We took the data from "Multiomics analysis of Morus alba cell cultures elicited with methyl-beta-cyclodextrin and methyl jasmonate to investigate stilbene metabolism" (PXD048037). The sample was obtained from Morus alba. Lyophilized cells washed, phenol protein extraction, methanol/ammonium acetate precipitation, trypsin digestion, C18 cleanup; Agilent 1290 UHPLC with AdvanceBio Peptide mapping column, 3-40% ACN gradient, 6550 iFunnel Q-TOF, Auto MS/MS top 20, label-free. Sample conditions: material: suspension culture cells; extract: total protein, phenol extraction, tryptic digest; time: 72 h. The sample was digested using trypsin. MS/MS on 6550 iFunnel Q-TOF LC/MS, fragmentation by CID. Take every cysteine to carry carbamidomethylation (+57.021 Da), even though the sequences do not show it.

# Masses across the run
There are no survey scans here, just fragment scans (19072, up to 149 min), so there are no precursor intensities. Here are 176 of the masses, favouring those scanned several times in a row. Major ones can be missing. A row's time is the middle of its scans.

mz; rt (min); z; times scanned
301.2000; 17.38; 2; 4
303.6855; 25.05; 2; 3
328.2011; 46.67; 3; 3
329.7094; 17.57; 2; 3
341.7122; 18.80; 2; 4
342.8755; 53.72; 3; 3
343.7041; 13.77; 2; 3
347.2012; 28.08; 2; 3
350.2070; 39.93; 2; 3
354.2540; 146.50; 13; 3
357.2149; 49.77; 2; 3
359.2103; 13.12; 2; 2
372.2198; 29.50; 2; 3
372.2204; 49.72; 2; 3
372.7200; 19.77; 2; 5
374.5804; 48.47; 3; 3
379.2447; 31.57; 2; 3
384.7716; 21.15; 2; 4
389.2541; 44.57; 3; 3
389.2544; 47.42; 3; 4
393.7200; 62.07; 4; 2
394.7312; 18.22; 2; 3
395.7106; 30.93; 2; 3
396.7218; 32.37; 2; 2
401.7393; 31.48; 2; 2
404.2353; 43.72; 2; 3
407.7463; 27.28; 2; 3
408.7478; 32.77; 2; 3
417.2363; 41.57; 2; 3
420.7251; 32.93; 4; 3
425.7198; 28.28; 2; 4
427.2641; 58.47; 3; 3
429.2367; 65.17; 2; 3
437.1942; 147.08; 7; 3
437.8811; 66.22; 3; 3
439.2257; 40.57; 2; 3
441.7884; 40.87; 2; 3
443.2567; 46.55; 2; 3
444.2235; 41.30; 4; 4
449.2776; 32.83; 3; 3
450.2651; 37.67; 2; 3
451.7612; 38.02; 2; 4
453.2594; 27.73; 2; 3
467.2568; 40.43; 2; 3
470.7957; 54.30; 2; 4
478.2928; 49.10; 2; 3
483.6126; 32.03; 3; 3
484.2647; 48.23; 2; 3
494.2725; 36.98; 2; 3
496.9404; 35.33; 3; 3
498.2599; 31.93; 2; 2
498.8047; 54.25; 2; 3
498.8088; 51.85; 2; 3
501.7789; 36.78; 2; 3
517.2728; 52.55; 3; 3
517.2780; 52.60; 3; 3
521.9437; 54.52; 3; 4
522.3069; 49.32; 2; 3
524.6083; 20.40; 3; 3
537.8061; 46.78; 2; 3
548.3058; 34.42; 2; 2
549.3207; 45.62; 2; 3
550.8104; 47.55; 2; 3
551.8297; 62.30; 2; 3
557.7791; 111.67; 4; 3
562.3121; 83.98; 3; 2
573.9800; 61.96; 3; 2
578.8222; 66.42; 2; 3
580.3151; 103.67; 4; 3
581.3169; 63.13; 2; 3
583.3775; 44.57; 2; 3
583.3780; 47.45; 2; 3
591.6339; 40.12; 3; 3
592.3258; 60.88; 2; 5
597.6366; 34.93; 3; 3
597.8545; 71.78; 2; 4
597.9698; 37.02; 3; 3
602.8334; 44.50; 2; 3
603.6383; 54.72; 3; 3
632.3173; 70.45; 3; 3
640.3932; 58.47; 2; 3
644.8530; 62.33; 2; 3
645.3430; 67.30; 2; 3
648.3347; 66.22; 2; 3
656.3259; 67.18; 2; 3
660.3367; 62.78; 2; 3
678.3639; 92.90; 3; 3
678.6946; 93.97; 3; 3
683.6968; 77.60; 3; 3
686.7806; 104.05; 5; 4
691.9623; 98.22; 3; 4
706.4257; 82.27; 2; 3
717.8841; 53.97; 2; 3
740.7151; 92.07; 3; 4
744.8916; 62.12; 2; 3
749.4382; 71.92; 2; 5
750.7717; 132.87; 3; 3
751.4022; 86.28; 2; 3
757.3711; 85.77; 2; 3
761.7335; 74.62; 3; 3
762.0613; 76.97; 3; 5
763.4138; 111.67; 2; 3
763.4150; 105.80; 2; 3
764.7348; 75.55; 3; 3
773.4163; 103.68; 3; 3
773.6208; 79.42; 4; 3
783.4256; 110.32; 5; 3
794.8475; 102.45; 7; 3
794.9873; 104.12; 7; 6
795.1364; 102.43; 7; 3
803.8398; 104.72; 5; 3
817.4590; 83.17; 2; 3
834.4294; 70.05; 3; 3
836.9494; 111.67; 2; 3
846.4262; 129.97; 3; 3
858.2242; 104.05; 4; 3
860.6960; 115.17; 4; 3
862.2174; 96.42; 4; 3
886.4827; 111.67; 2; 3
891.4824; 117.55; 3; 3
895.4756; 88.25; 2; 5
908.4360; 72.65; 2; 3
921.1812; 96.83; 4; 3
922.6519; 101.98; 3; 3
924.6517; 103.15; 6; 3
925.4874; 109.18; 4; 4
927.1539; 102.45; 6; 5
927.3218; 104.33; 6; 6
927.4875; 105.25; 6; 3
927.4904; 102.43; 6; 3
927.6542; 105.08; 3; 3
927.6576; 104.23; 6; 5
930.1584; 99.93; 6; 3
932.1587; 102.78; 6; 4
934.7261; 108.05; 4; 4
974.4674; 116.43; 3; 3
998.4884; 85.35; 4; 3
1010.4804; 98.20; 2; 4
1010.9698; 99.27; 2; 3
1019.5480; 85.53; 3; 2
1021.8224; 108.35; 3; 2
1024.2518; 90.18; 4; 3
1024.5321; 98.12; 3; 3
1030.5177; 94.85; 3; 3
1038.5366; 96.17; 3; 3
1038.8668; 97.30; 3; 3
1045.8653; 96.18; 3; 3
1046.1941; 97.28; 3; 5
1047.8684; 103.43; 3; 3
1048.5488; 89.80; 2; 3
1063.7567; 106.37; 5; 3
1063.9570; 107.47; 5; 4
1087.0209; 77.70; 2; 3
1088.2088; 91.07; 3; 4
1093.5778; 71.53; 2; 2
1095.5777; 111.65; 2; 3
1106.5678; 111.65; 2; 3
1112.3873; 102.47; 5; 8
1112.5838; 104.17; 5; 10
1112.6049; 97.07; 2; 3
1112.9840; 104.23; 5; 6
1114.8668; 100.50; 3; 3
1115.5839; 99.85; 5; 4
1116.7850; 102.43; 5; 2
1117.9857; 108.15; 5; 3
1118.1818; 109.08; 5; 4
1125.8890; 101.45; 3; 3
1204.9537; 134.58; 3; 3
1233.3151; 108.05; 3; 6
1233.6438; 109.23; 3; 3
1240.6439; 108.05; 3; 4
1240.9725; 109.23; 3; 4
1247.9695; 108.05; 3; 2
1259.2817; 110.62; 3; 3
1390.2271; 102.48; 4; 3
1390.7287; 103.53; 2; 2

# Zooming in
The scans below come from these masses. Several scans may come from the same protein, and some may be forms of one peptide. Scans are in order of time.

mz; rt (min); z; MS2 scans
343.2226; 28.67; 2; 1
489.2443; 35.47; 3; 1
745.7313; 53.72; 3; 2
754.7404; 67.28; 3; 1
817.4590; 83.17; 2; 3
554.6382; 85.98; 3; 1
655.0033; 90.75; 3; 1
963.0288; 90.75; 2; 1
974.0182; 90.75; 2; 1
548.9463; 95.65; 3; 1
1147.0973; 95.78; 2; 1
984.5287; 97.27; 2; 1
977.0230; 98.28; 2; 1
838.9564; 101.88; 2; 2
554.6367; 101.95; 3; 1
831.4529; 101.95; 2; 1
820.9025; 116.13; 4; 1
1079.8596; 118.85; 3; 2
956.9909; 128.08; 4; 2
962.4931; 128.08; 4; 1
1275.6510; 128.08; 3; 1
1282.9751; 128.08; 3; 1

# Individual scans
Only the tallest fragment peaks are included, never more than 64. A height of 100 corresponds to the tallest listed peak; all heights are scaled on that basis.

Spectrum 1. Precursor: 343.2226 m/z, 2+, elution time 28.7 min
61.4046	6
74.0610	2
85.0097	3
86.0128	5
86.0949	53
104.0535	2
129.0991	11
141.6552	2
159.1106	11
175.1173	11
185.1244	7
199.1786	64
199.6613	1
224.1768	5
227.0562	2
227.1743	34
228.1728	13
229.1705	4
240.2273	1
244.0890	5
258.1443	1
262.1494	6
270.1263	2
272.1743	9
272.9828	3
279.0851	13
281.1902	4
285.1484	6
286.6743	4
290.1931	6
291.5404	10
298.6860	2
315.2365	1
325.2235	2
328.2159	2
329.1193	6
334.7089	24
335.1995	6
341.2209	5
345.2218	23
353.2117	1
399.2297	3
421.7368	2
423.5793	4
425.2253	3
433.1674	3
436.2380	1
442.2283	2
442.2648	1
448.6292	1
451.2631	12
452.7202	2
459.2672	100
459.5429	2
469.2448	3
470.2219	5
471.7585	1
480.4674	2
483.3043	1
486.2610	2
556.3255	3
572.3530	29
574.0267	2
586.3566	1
Annotation: none made
Assignment: unidentified

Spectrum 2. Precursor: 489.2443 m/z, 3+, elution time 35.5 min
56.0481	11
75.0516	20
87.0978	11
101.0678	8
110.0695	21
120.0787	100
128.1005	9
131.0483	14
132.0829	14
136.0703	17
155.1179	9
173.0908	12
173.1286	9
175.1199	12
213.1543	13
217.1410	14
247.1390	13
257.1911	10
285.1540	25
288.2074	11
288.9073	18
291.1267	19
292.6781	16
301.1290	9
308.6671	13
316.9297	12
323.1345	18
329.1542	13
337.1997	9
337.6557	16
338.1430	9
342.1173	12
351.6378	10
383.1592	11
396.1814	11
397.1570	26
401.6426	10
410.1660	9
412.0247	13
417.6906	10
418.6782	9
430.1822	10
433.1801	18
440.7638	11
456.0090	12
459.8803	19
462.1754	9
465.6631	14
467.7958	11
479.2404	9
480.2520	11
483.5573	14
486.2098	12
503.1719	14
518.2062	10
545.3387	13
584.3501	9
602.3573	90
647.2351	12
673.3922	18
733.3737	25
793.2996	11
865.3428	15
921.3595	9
Annotation: 175.12 -> y1 +R, 288.21 -> y2 +L, 545.34 -> y5 +GTV, 602.36 -> y6 +G, 673.39 -> y7 +A, 337.20 -> y7++, 301.13 -> b2 +YH, 486.21 -> b4 +QG, 793.30 -> b6 +CF, 397.16 -> b6++, 921.36 -> b8 +AG, 584.35 -> y6-H2O, 292.68 -> y6-H2O++, 483.56 -> precursor-NH3+++, 110.07 -> imm. H, 120.08 -> imm. F
Assignment: YHQGCFAGGTVLR
Match confidence: 90%

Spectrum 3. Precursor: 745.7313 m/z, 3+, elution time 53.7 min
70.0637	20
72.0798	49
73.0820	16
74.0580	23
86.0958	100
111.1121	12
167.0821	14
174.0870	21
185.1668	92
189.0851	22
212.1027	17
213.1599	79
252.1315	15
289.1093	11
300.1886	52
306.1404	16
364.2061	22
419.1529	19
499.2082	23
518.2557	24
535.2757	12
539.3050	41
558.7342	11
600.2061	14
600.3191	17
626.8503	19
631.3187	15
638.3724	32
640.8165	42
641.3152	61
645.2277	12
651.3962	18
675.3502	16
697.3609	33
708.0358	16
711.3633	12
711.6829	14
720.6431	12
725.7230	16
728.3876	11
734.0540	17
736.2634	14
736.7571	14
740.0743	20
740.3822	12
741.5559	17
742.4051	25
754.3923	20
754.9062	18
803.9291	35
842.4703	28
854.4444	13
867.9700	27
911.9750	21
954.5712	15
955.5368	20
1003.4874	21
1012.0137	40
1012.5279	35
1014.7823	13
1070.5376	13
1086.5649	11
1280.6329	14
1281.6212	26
Annotation: 539.31 -> y5, 638.37 -> y6 +V, 854.44 -> y8 +N(+0.98)T, 1070.54 -> y10 +SE, 1281.62 -> y12 +PN, 641.32 -> y12++, 754.39 -> y14++ +IL, 803.93 -> y15++ +V, 867.97 -> y16++ +Q, 1012.01 -> y19++ +SNS, 708.04 -> y20+++ +V, 213.16 -> b2 +LV, 300.19 -> b3 +S, 728.39 -> b7, 954.57 -> b9 +IL, 1003.49 -> y19-NH3++, 711.36 -> b7-NH3, 185.17 -> a2, 212.10 -> internal-PN, 70.06 -> imm. P, 72.08 -> imm. V, 86.10 -> imm. L/I
Assignment: LVSNSQVILPNSEN(+0.98)TVGGHLR
Match confidence: 80%
Competing matches: LVSNSQVILPN(+0.98)SENTVGGHLR - 5%
The peaks do not settle the modification site.

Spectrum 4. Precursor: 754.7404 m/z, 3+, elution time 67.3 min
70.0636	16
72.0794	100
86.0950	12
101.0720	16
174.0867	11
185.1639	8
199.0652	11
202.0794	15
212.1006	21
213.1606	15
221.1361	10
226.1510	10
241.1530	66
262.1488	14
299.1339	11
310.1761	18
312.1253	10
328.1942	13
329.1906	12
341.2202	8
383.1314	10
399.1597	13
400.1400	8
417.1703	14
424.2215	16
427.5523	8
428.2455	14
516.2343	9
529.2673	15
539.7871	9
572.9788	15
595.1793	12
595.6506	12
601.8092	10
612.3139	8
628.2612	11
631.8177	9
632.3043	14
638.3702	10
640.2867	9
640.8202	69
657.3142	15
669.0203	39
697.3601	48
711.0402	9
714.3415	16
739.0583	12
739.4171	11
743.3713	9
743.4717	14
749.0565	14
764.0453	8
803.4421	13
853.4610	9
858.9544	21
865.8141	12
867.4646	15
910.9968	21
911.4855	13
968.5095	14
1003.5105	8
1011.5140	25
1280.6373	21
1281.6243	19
Annotation: 638.37 -> y6, 739.42 -> y7 +T, 853.46 -> y8 +N, 1280.64 -> y12, 640.82 -> y12++, 697.36 -> y13++ +L, 803.44 -> y15++ +VI, 867.46 -> y16++ +Q, 911.00 -> y17++ +S, 1011.51 -> y19++ +SN, 241.15 -> b2 +(+27.99)-LV, 529.27 -> b5 +SNS, 657.31 -> b6 +Q, 631.82 -> y12-H2O++, 632.30 -> y12-NH3++, 858.95 -> y16-NH3++, 310.18 -> b3-H2O, 424.22 -> b4-H2O, 640.29 -> b6-NH3, 213.16 -> a2, 749.06 -> precursor-NH3+++, 174.09 -> internal-SN-CO, 202.08 -> internal-SN, 212.10 -> internal-PN, 299.13 -> internal-PNS, 417.17 -> internal-SNSQ, 428.25 -> internal-SQVI, 70.06 -> imm. P, 72.08 -> imm. V, 86.10 -> imm. L/I, 101.07 -> imm. Q
Assignment: (+27.99)-LVSNSQVILPNSENTVGGHLR
Match confidence: 35%

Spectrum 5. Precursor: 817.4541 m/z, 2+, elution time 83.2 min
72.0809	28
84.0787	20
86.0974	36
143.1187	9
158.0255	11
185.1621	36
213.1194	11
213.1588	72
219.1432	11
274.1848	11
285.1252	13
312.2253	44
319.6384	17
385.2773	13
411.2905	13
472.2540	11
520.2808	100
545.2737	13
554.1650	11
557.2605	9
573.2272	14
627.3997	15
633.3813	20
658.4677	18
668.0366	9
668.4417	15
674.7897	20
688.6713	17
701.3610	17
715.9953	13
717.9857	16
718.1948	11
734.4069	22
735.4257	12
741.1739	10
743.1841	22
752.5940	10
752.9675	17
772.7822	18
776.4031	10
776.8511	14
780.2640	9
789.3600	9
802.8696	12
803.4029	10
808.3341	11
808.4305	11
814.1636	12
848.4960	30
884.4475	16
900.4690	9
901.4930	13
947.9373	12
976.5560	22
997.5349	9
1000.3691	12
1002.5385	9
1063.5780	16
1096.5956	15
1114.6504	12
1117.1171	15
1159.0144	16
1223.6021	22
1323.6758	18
Annotation: 520.28 -> y4, 633.38 -> y5 +I, 734.41 -> y6 +T, 976.56 -> y8 +EL, 1063.58 -> y9 +S, 1223.60 -> y10 +C, 213.16 -> b2 +VL, 312.23 -> b3 +V, 411.29 -> b4 +V, 900.47 -> b8, 1096.60 -> b10-H2O, 185.16 -> a2, 808.43 -> precursor-H2O++, 472.25 -> internal-LVVC, 72.08 -> imm. V, 86.10 -> imm. L/I
Assignment: VLVVCSELTIPTFR
Match confidence: 99%

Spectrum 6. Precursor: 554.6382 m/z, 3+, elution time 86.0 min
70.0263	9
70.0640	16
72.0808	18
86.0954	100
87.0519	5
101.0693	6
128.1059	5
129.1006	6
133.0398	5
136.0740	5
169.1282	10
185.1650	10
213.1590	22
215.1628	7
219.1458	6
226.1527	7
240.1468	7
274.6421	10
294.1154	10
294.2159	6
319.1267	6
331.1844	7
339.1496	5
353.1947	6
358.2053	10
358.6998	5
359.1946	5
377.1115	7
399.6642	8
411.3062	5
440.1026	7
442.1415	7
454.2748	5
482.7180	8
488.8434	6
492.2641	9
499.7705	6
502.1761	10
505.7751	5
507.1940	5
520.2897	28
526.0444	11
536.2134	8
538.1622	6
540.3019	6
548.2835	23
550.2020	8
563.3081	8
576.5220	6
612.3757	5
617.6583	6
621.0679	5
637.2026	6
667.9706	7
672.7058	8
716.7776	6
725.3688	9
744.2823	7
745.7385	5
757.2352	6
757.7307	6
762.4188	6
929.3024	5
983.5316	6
Annotation: none made
Assignment: none found

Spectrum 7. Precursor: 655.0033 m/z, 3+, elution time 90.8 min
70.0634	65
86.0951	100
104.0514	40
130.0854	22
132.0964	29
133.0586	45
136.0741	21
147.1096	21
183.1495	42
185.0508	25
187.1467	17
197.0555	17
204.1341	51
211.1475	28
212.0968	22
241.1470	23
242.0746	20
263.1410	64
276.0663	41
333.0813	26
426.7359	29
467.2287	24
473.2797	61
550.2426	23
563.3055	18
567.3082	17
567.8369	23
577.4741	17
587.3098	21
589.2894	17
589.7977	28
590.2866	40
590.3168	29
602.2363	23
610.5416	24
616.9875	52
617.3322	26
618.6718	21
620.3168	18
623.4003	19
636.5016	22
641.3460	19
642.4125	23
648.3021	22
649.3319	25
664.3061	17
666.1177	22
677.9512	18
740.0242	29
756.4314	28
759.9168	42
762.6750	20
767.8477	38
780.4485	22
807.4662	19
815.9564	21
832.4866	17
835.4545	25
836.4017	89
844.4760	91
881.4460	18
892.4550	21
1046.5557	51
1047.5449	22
Annotation: none made
Assignment: not identified

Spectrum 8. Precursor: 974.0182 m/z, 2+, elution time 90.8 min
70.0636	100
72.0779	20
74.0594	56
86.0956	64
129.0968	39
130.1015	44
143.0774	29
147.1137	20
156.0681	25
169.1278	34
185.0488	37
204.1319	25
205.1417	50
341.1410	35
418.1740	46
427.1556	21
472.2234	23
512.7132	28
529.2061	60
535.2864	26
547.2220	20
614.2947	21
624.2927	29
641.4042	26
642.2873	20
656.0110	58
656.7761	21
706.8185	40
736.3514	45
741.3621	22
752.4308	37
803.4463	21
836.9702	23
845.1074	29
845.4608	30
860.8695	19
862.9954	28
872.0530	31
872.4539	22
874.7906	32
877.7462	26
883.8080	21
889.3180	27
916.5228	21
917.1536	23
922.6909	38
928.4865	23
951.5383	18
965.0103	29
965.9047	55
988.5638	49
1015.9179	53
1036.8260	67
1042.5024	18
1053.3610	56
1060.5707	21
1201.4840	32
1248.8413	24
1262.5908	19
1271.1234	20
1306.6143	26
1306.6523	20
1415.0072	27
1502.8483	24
Annotation: 147.11 -> y1 +K, 204.13 -> y2 +G, 641.40 -> y6, 547.22 -> b5, 872.45 -> b8 +IVL, 1306.61 -> b12, 529.21 -> b5-H2O, 642.29 -> b6-H2O, 741.36 -> b7-H2O, 965.01 -> precursor-H2O++, 70.06 -> imm. P, 72.08 -> imm. V, 74.06 -> imm. T, 86.10 -> imm. L/I
Assignment: DCGLTIVLSPEVPNLIGK and a sodium ion in place of a proton (+21.982 Da), position not fixed by the fragments
Match confidence: 35%

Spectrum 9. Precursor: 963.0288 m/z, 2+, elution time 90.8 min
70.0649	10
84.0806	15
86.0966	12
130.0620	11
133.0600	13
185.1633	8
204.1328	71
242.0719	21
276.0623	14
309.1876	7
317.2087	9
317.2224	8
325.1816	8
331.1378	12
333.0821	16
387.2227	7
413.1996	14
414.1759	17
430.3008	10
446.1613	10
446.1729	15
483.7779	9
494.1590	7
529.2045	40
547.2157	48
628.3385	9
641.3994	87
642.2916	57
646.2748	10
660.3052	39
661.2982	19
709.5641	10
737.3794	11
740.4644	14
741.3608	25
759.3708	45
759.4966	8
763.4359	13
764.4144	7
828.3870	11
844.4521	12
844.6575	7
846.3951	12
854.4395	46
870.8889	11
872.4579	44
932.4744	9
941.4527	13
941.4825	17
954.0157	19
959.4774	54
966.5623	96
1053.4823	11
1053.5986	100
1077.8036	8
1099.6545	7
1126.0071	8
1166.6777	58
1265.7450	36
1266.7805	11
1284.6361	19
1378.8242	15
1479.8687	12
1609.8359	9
Annotation: 204.13 -> y2 +GK, 317.22 -> y3 +I, 430.30 -> y4 +L, 641.40 -> y6 +PN, 740.46 -> y7 +V, 966.56 -> y9 +PE, 483.78 -> y9++, 1053.60 -> y10 +S, 1166.68 -> y11 +L, 1265.75 -> y12 +V, 1378.82 -> y13 +I, 1479.87 -> y14 +T, 276.06 -> b2 +DC, 333.08 -> b3 +G, 446.17 -> b4 +L, 547.22 -> b5 +T, 660.31 -> b6 +I, 759.37 -> b7 +V, 872.46 -> b8 +L, 959.48 -> b9 +S, 1284.64 -> b12 +PEV, 529.20 -> b5-H2O, 642.29 -> b6-H2O, 741.36 -> b7-H2O, 854.44 -> b8-H2O, 941.48 -> b9-H2O, 844.45 -> a8, 954.02 -> precursor-H2O++, 413.20 -> internal-SPEV, 70.06 -> imm. P, 84.08 -> imm. K-NH3, 86.10 -> imm. L/I
Assignment: DCGLTIVLSPEVPNLIGK
Match confidence: 99%

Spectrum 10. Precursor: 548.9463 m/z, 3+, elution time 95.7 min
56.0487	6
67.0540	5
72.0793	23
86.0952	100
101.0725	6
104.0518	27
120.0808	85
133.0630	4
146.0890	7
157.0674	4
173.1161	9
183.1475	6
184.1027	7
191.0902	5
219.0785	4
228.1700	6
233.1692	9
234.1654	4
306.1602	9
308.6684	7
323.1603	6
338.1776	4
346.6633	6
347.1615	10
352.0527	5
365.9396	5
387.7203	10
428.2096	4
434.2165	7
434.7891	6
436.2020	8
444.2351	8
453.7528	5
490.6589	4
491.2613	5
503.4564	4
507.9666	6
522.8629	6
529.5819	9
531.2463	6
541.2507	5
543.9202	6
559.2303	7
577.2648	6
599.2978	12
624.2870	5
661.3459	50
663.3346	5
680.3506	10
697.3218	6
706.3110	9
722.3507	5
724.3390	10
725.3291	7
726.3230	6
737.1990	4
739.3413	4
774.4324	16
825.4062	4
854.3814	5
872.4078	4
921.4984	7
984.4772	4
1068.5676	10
Annotation: 306.16 -> y2 +MR, 434.22 -> y3 +Q, 661.35 -> y5 +LN, 774.43 -> y6 +I, 387.72 -> y6++, 921.50 -> y7 +F, 1068.57 -> y8 +F, 219.08 -> b2 +MS, 577.26 -> b6, 724.34 -> b7 +F, 984.48 -> b9 +FI, 706.31 -> b7-H2O, 72.08 -> imm. V, 86.10 -> imm. L/I, 101.07 -> imm. Q, 104.05 -> imm. M, 120.08 -> imm. F
Assignment: MSSATVFFILNQMR
Match confidence: 99%

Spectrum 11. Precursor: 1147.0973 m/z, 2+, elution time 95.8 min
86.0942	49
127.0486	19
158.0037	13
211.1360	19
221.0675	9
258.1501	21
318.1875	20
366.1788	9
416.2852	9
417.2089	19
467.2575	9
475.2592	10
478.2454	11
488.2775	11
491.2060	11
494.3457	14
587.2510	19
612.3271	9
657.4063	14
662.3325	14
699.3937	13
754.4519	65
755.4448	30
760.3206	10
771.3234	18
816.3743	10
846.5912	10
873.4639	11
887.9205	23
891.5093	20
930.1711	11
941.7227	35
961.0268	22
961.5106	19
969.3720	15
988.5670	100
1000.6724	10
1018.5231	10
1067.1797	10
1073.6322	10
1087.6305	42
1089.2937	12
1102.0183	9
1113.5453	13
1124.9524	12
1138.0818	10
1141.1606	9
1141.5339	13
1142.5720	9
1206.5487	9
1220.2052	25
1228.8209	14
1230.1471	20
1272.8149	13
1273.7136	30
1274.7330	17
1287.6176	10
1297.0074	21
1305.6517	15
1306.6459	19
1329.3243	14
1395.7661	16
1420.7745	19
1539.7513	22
Annotation: 657.41 -> y7, 754.45 -> y8 +P, 891.51 -> y9 +H, 988.57 -> y10 +P, 1087.63 -> y11 +V, 1273.71 -> y12 +W, 1420.77 -> y13 +F, 1018.52 -> y18++, 760.32 -> b7, 1206.55 -> b10 +LFW, 1287.62 -> b11-H2O, 1138.08 -> precursor-H2O++, 467.26 -> internal-PGGAAI, 86.09 -> imm. L/I
Assignment: GISDWNSLFWVPHPGGAAILR
Match confidence: 99%

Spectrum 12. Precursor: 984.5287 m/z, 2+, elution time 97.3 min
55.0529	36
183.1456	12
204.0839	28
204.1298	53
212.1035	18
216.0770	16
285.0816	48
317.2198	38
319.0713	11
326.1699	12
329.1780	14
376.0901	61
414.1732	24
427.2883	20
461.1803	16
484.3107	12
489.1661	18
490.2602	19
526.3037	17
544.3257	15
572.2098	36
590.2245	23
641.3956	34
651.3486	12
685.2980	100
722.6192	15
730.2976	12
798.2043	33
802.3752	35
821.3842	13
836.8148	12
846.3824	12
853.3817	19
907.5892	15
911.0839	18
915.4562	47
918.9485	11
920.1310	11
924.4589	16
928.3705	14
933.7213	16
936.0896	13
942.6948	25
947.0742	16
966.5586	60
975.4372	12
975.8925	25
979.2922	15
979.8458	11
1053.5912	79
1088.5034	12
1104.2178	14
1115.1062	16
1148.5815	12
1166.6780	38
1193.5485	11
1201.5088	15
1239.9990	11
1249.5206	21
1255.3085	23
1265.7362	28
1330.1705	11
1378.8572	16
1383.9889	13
Relative to scan 9, this peptide measures about 43.00 Da heavier. Recurring here: that scan's y3, y6, y9, y10, y11 and y12. Shifted by that mass: scan 9's b2 to 319.07, b3 to 376.09, b5 to 590.22, b7 to 802.38, b8 to 915.46.
Annotation: 317.22 -> y3 +IGK, 641.40 -> y6 +PNL, 966.56 -> y9 +PEV, 1053.59 -> y10 +S, 1166.68 -> y11 +L, 1265.74 -> y12 +V, 319.07 -> b2 +(+43.01)-DC, 376.09 -> b3 +G, 590.22 -> b5 +LT, 802.38 -> b7 +IV, 915.46 -> b8 +L, 572.21 -> b5-H2O, 685.30 -> b6-H2O, 212.10 -> internal-PN, 326.17 -> internal-PEV, 427.29 -> internal-LTIV
Assignment: (+43.01)-DCGLTIVLSPEVPNLIGK
Match confidence: 90%

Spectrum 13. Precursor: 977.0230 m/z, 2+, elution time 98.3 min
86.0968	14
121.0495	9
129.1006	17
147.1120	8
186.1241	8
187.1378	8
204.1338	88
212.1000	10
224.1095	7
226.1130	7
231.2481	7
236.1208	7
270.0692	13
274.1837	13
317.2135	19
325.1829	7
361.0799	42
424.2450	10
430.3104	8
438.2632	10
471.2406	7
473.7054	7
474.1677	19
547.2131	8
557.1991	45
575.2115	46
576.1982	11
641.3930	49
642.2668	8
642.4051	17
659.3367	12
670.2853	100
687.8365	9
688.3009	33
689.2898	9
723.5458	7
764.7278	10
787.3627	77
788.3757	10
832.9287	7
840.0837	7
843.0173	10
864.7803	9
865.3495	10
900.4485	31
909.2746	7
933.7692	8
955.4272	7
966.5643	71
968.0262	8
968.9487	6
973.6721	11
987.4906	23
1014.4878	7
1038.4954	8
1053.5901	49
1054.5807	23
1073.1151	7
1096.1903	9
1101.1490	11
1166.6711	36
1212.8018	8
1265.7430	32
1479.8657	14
Compared with scan 9, the neutral mass is about 27.99 Da heavier. Shared peaks include that scan's y3, y4, y6, y9, y10, y11, y12 and y14. Moved by the same mass: that scan's b3 to 361.08, b4 to 474.17, b5 to 575.21, b6 to 688.30, b7 to 787.36.
Annotation: 147.11 -> y1 +K, 204.13 -> y2 +G, 317.21 -> y3 +I, 430.31 -> y4 +L, 641.39 -> y6 +PN, 966.56 -> y9 +PEV, 1053.59 -> y10 +S, 1166.67 -> y11 +L, 1265.74 -> y12 +V, 1479.87 -> y14 +TI, 361.08 -> b3 +(+27.99)-DCG, 474.17 -> b4 +L, 575.21 -> b5 +T, 688.30 -> b6 +I, 787.36 -> b7 +V, 900.45 -> b8 +L, 987.49 -> b9 +S, 129.10 -> y1-H2O, 186.12 -> y2-H2O, 557.20 -> b5-H2O, 670.29 -> b6-H2O, 547.21 -> a5, 968.03 -> precursor-H2O++, 86.10 -> imm. L/I
Assignment: (+27.99)-DCGLTIVLSPEVPNLIGK
Match confidence: 85%

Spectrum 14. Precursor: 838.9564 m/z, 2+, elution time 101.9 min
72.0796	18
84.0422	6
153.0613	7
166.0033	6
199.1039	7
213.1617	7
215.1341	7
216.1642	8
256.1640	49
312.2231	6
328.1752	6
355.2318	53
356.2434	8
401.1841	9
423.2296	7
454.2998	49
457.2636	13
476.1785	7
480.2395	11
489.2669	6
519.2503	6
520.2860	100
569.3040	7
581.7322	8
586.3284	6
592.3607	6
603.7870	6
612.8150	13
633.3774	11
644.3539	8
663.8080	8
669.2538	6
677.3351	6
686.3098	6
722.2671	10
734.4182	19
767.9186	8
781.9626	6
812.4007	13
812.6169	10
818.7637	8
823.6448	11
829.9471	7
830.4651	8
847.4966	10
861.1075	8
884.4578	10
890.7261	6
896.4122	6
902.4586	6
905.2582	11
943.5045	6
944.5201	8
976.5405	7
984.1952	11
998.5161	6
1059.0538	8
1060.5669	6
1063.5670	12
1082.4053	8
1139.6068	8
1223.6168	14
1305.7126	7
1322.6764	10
Against scan 5, this peptide measures about 43.00 Da heavier. Shared peaks include that scan's y4, y5, y6, y8, y9 and y10. Moved by the same mass: scan 5's b2 to 256.16, b3 to 355.23, b4 to 454.30.
Annotation: 423.23 -> y3 +TFR, 520.29 -> y4 +P, 633.38 -> y5 +I, 734.42 -> y6 +T, 847.50 -> y7 +L, 976.54 -> y8 +E, 1063.57 -> y9 +S, 1223.62 -> y10 +C, 1322.68 -> y11 +V, 767.92 -> y13++ +LV, 256.16 -> b2 +(+43.01)-VL, 355.23 -> b3 +V, 454.30 -> b4 +V, 943.50 -> b8, 830.47 -> y7-NH3, 603.79 -> y10-NH3++, 812.40 -> b7-H2O, 1139.61 -> b10-H2O, 829.95 -> precursor-H2O++, 457.26 -> internal-ELTI, 476.18 -> internal-VCSE, 72.08 -> imm. V
Assignment: (+43.01)-VLVVCSELTIPTFR
Match confidence: 90%

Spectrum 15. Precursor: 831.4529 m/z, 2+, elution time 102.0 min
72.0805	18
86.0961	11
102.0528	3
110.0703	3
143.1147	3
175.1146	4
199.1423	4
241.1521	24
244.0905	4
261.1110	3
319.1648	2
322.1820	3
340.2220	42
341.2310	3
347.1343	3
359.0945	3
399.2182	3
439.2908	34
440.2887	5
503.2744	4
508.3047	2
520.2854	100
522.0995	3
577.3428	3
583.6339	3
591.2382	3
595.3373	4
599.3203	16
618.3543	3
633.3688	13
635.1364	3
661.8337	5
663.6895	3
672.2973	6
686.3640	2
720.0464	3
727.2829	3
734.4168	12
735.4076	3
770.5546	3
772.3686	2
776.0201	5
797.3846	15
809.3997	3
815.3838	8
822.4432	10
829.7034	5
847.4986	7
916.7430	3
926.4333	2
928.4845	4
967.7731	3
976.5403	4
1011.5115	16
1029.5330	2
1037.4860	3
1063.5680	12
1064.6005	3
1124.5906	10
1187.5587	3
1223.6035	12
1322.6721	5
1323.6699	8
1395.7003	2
Relative to scan 5, this peptide measures about 28.00 Da heavier. Shared peaks include scan 5's y4, y5, y6, y8, y9 and y10. Moved by the same mass: that scan's b2 to 241.15, b3 to 340.22, b4 to 439.29, b8 to 928.48.
Annotation: 322.18 -> y2 +FR, 520.29 -> y4 +PT, 633.37 -> y5 +I, 734.42 -> y6 +T, 847.50 -> y7 +L, 976.54 -> y8 +E, 1063.57 -> y9 +S, 1223.60 -> y10 +C, 1322.67 -> y11 +V, 661.83 -> y11++, 241.15 -> b2 +(+27.99)-VL, 340.22 -> b3 +V, 439.29 -> b4 +V, 599.32 -> b5 +C, 815.38 -> b7 +SE, 928.48 -> b8 +L, 1029.53 -> b9 +T, 797.38 -> b7-H2O, 1011.51 -> b9-H2O, 1124.59 -> b10-H2O, 822.44 -> precursor-H2O++, 199.14 -> internal-VV, 347.13 -> internal-VCS, 72.08 -> imm. V, 86.10 -> imm. L/I, 1323.67 -> y11 M+1
Assignment: (+27.99)-VLVVCSELTIPTFR
Match confidence: 90%

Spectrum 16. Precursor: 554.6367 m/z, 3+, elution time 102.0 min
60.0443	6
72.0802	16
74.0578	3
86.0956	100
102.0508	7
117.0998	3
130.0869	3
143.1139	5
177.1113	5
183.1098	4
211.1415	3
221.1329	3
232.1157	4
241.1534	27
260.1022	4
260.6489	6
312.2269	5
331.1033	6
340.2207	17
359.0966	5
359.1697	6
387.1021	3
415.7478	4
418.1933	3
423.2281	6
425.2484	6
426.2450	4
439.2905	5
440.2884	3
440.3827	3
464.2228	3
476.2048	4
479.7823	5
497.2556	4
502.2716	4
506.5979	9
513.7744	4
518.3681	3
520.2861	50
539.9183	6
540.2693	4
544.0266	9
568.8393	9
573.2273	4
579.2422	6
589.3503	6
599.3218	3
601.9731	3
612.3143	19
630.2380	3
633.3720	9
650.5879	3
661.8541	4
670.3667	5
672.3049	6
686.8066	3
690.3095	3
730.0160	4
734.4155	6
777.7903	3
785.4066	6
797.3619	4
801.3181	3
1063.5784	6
The same neutral mass as scan 15, at another charge and at about the same time. The peaks in common include that scan's b2, b3, b4, b5, y4, y5, y6 and y9.
Annotation: 423.23 -> y3 +TFR, 520.29 -> y4 +P, 260.65 -> y4++, 633.37 -> y5 +I, 734.42 -> y6 +T, 1063.58 -> y9 +SEL, 612.31 -> y10++ +C, 661.85 -> y11++ +V, 241.15 -> b2 +(+27.99)-VL, 340.22 -> b3 +V, 439.29 -> b4 +V, 599.32 -> b5 +C, 502.27 -> y4-H2O, 415.75 -> y7-NH3++, 312.23 -> a3, 60.04 -> imm. S, 72.08 -> imm. V, 86.10 -> imm. L/I
Assignment: (+27.99)-VLVVCSELTIPTFR
Match confidence: 85%

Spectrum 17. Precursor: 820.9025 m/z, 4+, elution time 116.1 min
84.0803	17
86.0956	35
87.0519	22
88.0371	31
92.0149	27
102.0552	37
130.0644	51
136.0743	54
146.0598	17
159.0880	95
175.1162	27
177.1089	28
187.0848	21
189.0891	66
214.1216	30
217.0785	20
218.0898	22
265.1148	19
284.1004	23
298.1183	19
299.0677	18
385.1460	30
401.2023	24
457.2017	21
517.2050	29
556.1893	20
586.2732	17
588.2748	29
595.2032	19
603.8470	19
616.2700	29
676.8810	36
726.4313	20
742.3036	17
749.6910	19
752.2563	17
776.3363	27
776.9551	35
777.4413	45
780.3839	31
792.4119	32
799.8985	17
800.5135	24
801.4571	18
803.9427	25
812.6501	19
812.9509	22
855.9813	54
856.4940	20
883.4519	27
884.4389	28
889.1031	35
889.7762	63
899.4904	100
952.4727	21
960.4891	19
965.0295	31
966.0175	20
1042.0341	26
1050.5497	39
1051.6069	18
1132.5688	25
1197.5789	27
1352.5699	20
Annotation: 175.12 -> y1 +R, 676.88 -> y10++, 726.43 -> y11++ +V, 776.96 -> y12++ +T, 855.98 -> y14++ +SA, 899.49 -> y15++ +S, 965.03 -> y16++ +M, 1050.55 -> y18++ +GN, 889.10 -> y22+++, 217.08 -> b2 +DT, 517.21 -> b4 +WN, 616.27 -> b5 +V, 1352.57 -> b11, 803.94 -> y13-NH3++, 1042.03 -> y18-NH3++, 385.15 -> b3-H2O, 189.09 -> a2, 588.27 -> a5, 84.08 -> imm. K-NH3, 86.10 -> imm. L/I, 102.06 -> imm. E, 136.07 -> imm. Y
Assignment: DTWNVWSEYGNMSSATVFFILNQMRKR
Match confidence: 90%

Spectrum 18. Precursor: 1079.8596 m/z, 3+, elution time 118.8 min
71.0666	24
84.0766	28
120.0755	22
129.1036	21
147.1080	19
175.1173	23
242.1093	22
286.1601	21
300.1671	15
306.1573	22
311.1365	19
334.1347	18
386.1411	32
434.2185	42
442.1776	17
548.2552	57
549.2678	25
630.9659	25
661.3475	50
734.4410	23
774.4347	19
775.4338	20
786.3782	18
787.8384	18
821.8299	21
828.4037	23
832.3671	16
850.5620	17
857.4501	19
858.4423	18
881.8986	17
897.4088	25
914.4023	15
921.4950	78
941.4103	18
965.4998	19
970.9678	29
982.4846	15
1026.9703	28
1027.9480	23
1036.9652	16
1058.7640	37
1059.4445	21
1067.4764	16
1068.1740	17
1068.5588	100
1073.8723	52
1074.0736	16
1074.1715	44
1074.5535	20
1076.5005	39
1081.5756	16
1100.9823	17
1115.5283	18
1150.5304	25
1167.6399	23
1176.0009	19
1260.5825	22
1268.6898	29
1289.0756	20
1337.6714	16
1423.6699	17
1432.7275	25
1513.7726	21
Relative to scan 10, the neutral mass is about 1592.74 Da heavier. The peaks in common include scan 10's y2, y3, y5, y6, y7 and y8.
Annotation: 175.12 -> y1 +R, 306.16 -> y2 +M, 434.22 -> y3 +Q, 548.26 -> y4 +N, 661.35 -> y5 +L, 774.43 -> y6 +I, 921.50 -> y7 +F, 1068.56 -> y8 +F, 1167.64 -> y9 +V, 1268.69 -> y10 +T, 1513.77 -> y13 +SSA, 857.45 -> b7, 1289.08 -> y22-NH3++, 897.41 -> b15-H2O++, 941.41 -> b16-NH3++, 1026.97 -> b18-H2O++, 1076.50 -> b19-H2O++, 1150.53 -> b20-NH3++, 1073.87 -> precursor-H2O+++, 1074.17 -> precursor-NH3+++
Assignment: LKDTWNVWSEYGNMSSATVFFILNQMR
Match confidence: 90%

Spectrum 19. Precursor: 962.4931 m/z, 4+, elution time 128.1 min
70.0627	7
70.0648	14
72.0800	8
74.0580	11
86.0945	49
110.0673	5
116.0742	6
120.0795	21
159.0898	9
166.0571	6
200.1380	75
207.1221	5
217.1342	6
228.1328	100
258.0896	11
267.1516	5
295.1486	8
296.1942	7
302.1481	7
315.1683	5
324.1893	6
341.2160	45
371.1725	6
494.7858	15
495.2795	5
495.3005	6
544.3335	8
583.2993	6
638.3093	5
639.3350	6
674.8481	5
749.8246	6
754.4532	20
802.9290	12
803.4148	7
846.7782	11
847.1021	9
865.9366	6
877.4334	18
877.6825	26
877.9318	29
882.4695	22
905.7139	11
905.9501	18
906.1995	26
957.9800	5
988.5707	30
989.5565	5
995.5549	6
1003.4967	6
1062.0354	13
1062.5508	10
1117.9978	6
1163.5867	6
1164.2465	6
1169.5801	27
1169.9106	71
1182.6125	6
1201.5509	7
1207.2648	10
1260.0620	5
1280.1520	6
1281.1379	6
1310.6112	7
Annotation: 754.45 -> y8, 988.57 -> y10 +PH, 494.79 -> y10++, 1062.04 -> y19++, 1169.58 -> y31+++, 1207.26 -> y32+++ +L, 228.13 -> b2 +NI, 341.22 -> b3 +L, 1310.61 -> b11, 324.19 -> b3-NH3, 200.14 -> a2, 957.98 -> precursor-H2O++++, 258.09 -> internal-PC, 302.15 -> internal-PFG, 371.17 -> internal-LPC, 70.06 -> imm. P, 72.08 -> imm. V, 86.09 -> imm. L/I, 120.08 -> imm. F, 159.09 -> imm. W, 1169.91 -> y31+++ M+1
Assignment: NILPCLEEAFTPFGISDWNSLFWVPHPGGAAILR plus a sodium ion in place of a proton (+21.982 Da), site not determined
Match confidence: 40%

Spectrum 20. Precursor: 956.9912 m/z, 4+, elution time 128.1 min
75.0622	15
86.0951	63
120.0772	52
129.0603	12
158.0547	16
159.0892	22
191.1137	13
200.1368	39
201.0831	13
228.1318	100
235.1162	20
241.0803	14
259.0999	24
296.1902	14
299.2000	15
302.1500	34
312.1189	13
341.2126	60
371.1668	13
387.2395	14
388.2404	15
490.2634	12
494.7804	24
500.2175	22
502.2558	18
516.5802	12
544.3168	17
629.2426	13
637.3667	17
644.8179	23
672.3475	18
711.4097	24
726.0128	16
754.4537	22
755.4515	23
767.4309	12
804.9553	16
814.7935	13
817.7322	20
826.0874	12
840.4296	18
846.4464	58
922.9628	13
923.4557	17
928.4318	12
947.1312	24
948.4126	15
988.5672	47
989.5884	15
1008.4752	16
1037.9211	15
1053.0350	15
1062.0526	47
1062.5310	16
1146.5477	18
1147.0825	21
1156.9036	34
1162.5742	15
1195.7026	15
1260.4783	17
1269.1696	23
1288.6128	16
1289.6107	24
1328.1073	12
Annotation: 754.45 -> y8, 988.57 -> y10 +PH, 494.78 -> y10++, 544.32 -> y11++ +V, 637.37 -> y12++ +W, 767.43 -> y14++ +LF, 1062.05 -> y19++, 1147.08 -> y21++ +GI, 1269.17 -> y23++ +PF, 846.45 -> y23+++, 228.13 -> b2 +NI, 341.21 -> b3 +L, 840.43 -> b7, 1288.61 -> b11, 1053.04 -> y19-H2O++, 200.14 -> a2, 235.12 -> internal-PH, 302.15 -> internal-PFG, 500.22 -> internal-PCLE, 86.10 -> imm. L/I, 120.08 -> imm. F, 159.09 -> imm. W, 1289.61 -> b11 M+1
Assignment: NILPCLEEAFTPFGISDWNSLFWVPHPGGAAILR
Match confidence: 90%

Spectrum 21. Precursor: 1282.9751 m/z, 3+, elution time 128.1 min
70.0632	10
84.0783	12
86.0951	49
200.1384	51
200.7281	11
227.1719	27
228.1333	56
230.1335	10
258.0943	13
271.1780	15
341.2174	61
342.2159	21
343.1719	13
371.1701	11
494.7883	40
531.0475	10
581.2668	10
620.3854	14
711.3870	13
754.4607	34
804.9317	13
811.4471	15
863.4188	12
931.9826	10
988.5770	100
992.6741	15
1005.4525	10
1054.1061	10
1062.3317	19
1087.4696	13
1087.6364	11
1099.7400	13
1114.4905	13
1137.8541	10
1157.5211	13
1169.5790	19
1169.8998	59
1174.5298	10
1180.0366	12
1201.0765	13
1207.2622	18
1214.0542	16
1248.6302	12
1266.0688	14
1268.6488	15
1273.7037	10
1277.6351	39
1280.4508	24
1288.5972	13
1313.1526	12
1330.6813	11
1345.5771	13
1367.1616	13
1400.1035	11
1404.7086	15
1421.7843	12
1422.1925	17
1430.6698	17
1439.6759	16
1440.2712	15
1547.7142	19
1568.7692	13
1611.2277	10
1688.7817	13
Annotation: 754.46 -> y8, 988.58 -> y10 +PH, 494.79 -> y10++, 1087.64 -> y11 +V, 1273.70 -> y12 +W, 1330.68 -> y24++, 1568.77 -> y28++, 1207.26 -> y32+++, 228.13 -> b2 +NI, 341.22 -> b3 +L, 711.39 -> b6 +PCL, 271.18 -> y2-NH3, 581.27 -> b5-NH3, 1169.58 -> b10-H2O, 200.14 -> a2, 70.06 -> imm. P, 86.10 -> imm. L/I
Assignment: NILPCLEEAFTPFGISDWNSLFWVPHPGGAAILR + a sodium ion in place of a proton (+21.982 Da) (site open)
Match confidence: 40%

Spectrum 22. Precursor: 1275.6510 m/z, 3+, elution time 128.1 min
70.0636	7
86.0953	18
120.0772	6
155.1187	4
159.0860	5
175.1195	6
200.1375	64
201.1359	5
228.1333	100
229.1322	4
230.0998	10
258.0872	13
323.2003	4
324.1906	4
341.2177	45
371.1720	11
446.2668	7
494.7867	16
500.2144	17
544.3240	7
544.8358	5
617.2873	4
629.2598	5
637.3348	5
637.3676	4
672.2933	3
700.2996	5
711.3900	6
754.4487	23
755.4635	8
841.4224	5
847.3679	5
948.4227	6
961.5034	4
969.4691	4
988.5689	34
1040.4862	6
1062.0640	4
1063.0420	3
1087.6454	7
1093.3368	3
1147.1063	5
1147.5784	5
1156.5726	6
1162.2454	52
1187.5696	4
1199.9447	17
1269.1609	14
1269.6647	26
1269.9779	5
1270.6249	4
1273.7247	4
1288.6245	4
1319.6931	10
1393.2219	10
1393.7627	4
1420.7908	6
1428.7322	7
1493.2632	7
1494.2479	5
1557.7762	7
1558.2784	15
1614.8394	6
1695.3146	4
Same neutral mass as scan 20, in a different charge state and at about the same time. Shared peaks include that scan's y8, y10, y10++, y11++, y12++, y19++, y21++ and y23++.
Annotation: 175.12 -> y1 +R, 754.45 -> y8, 446.27 -> y9++ +H, 988.57 -> y10 +P, 494.79 -> y10++, 1087.65 -> y11 +V, 544.32 -> y11++, 1273.72 -> y12 +W, 637.37 -> y12++, 1420.79 -> y13 +F, 1062.06 -> y19++, 1147.11 -> y21++ +GI, 1269.16 -> y23++ +PF, 1319.69 -> y24++ +T, 1393.22 -> y25++ +F, 1428.73 -> y26++ +A, 1493.26 -> y27++ +E, 1557.78 -> y28++ +E, 1162.25 -> y31+++ +PCL, 1199.94 -> y32+++ +L, 228.13 -> b2 +NI, 341.22 -> b3 +L, 711.39 -> b6 +PCL, 969.47 -> b8 +EE, 1187.57 -> b10 +AF, 1288.62 -> b11 +T, 324.19 -> b3-NH3, 1270.62 -> b11-H2O, 200.14 -> a2, 1269.66 -> precursor-H2O+++, 1269.98 -> precursor-NH3+++, 629.26 -> internal-PCLEE, 700.30 -> internal-PCLEEA, 70.06 -> imm. P, 86.10 -> imm. L/I, 1558.28 -> y28++ M+1
Assignment: NILPCLEEAFTPFGISDWNSLFWVPHPGGAAILR
Match confidence: 99%

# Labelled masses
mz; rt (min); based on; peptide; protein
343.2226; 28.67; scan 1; unlabelled; -
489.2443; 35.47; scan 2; YHQGCFAGGTVLR; CHS3
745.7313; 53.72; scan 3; LVSNSQVILPNSEN(+0.98)TVGGHLR (site uncertain); CHS3
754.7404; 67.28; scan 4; (+27.99)-LVSNSQVILPNSENTVGGHLR (only a guess); CHS3, if the peptide is right
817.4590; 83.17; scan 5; VLVVCSELTIPTFR; CHS3
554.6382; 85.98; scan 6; unlabelled; -
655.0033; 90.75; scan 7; unlabelled; -
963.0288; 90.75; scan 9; DCGLTIVLSPEVPNLIGK; CHS3
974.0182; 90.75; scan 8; DCGLTIVLSPEVPNLIGK plus a sodium ion in place of a proton (+21.982 Da), site not determined (only a guess); CHS3, if the peptide is right
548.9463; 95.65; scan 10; MSSATVFFILNQMR; CHS3
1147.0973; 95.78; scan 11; GISDWNSLFWVPHPGGAAILR; CHS3
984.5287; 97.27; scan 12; (+43.01)-DCGLTIVLSPEVPNLIGK; CHS3
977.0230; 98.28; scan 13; (+27.99)-DCGLTIVLSPEVPNLIGK; CHS3
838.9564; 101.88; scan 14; (+43.01)-VLVVCSELTIPTFR; CHS3
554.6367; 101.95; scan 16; (+27.99)-VLVVCSELTIPTFR; CHS3
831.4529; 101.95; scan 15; (+27.99)-VLVVCSELTIPTFR; CHS3
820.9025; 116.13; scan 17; DTWNVWSEYGNMSSATVFFILNQMRKR; CHS3
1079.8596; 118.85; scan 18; LKDTWNVWSEYGNMSSATVFFILNQMR; CHS3
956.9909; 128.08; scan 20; NILPCLEEAFTPFGISDWNSLFWVPHPGGAAILR; CHS3
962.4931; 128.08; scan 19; NILPCLEEAFTPFGISDWNSLFWVPHPGGAAILR and a sodium ion in place of a proton (+21.982 Da), position not fixed by the fragments (only a guess); CHS3, if the peptide is right
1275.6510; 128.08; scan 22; NILPCLEEAFTPFGISDWNSLFWVPHPGGAAILR; CHS3
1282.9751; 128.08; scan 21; NILPCLEEAFTPFGISDWNSLFWVPHPGGAAILR with a sodium ion in place of a proton (+21.982 Da); the site is not settled (only a guess); CHS3, if the peptide is right

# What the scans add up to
- Scans 2, 3, 5, 9, 10, 11, 12, 13, 14, 15, 16, 17, 18, 20 and 22: 9 peptides of Chalcone synthase 3 (CHS3, A0A0M3STX2, Morus alba). These scans cover residues 166-178, 192-205, 247-319 and 332-360 of its 399 residues. Scans 4, 8, 19 and 21 may belong here too.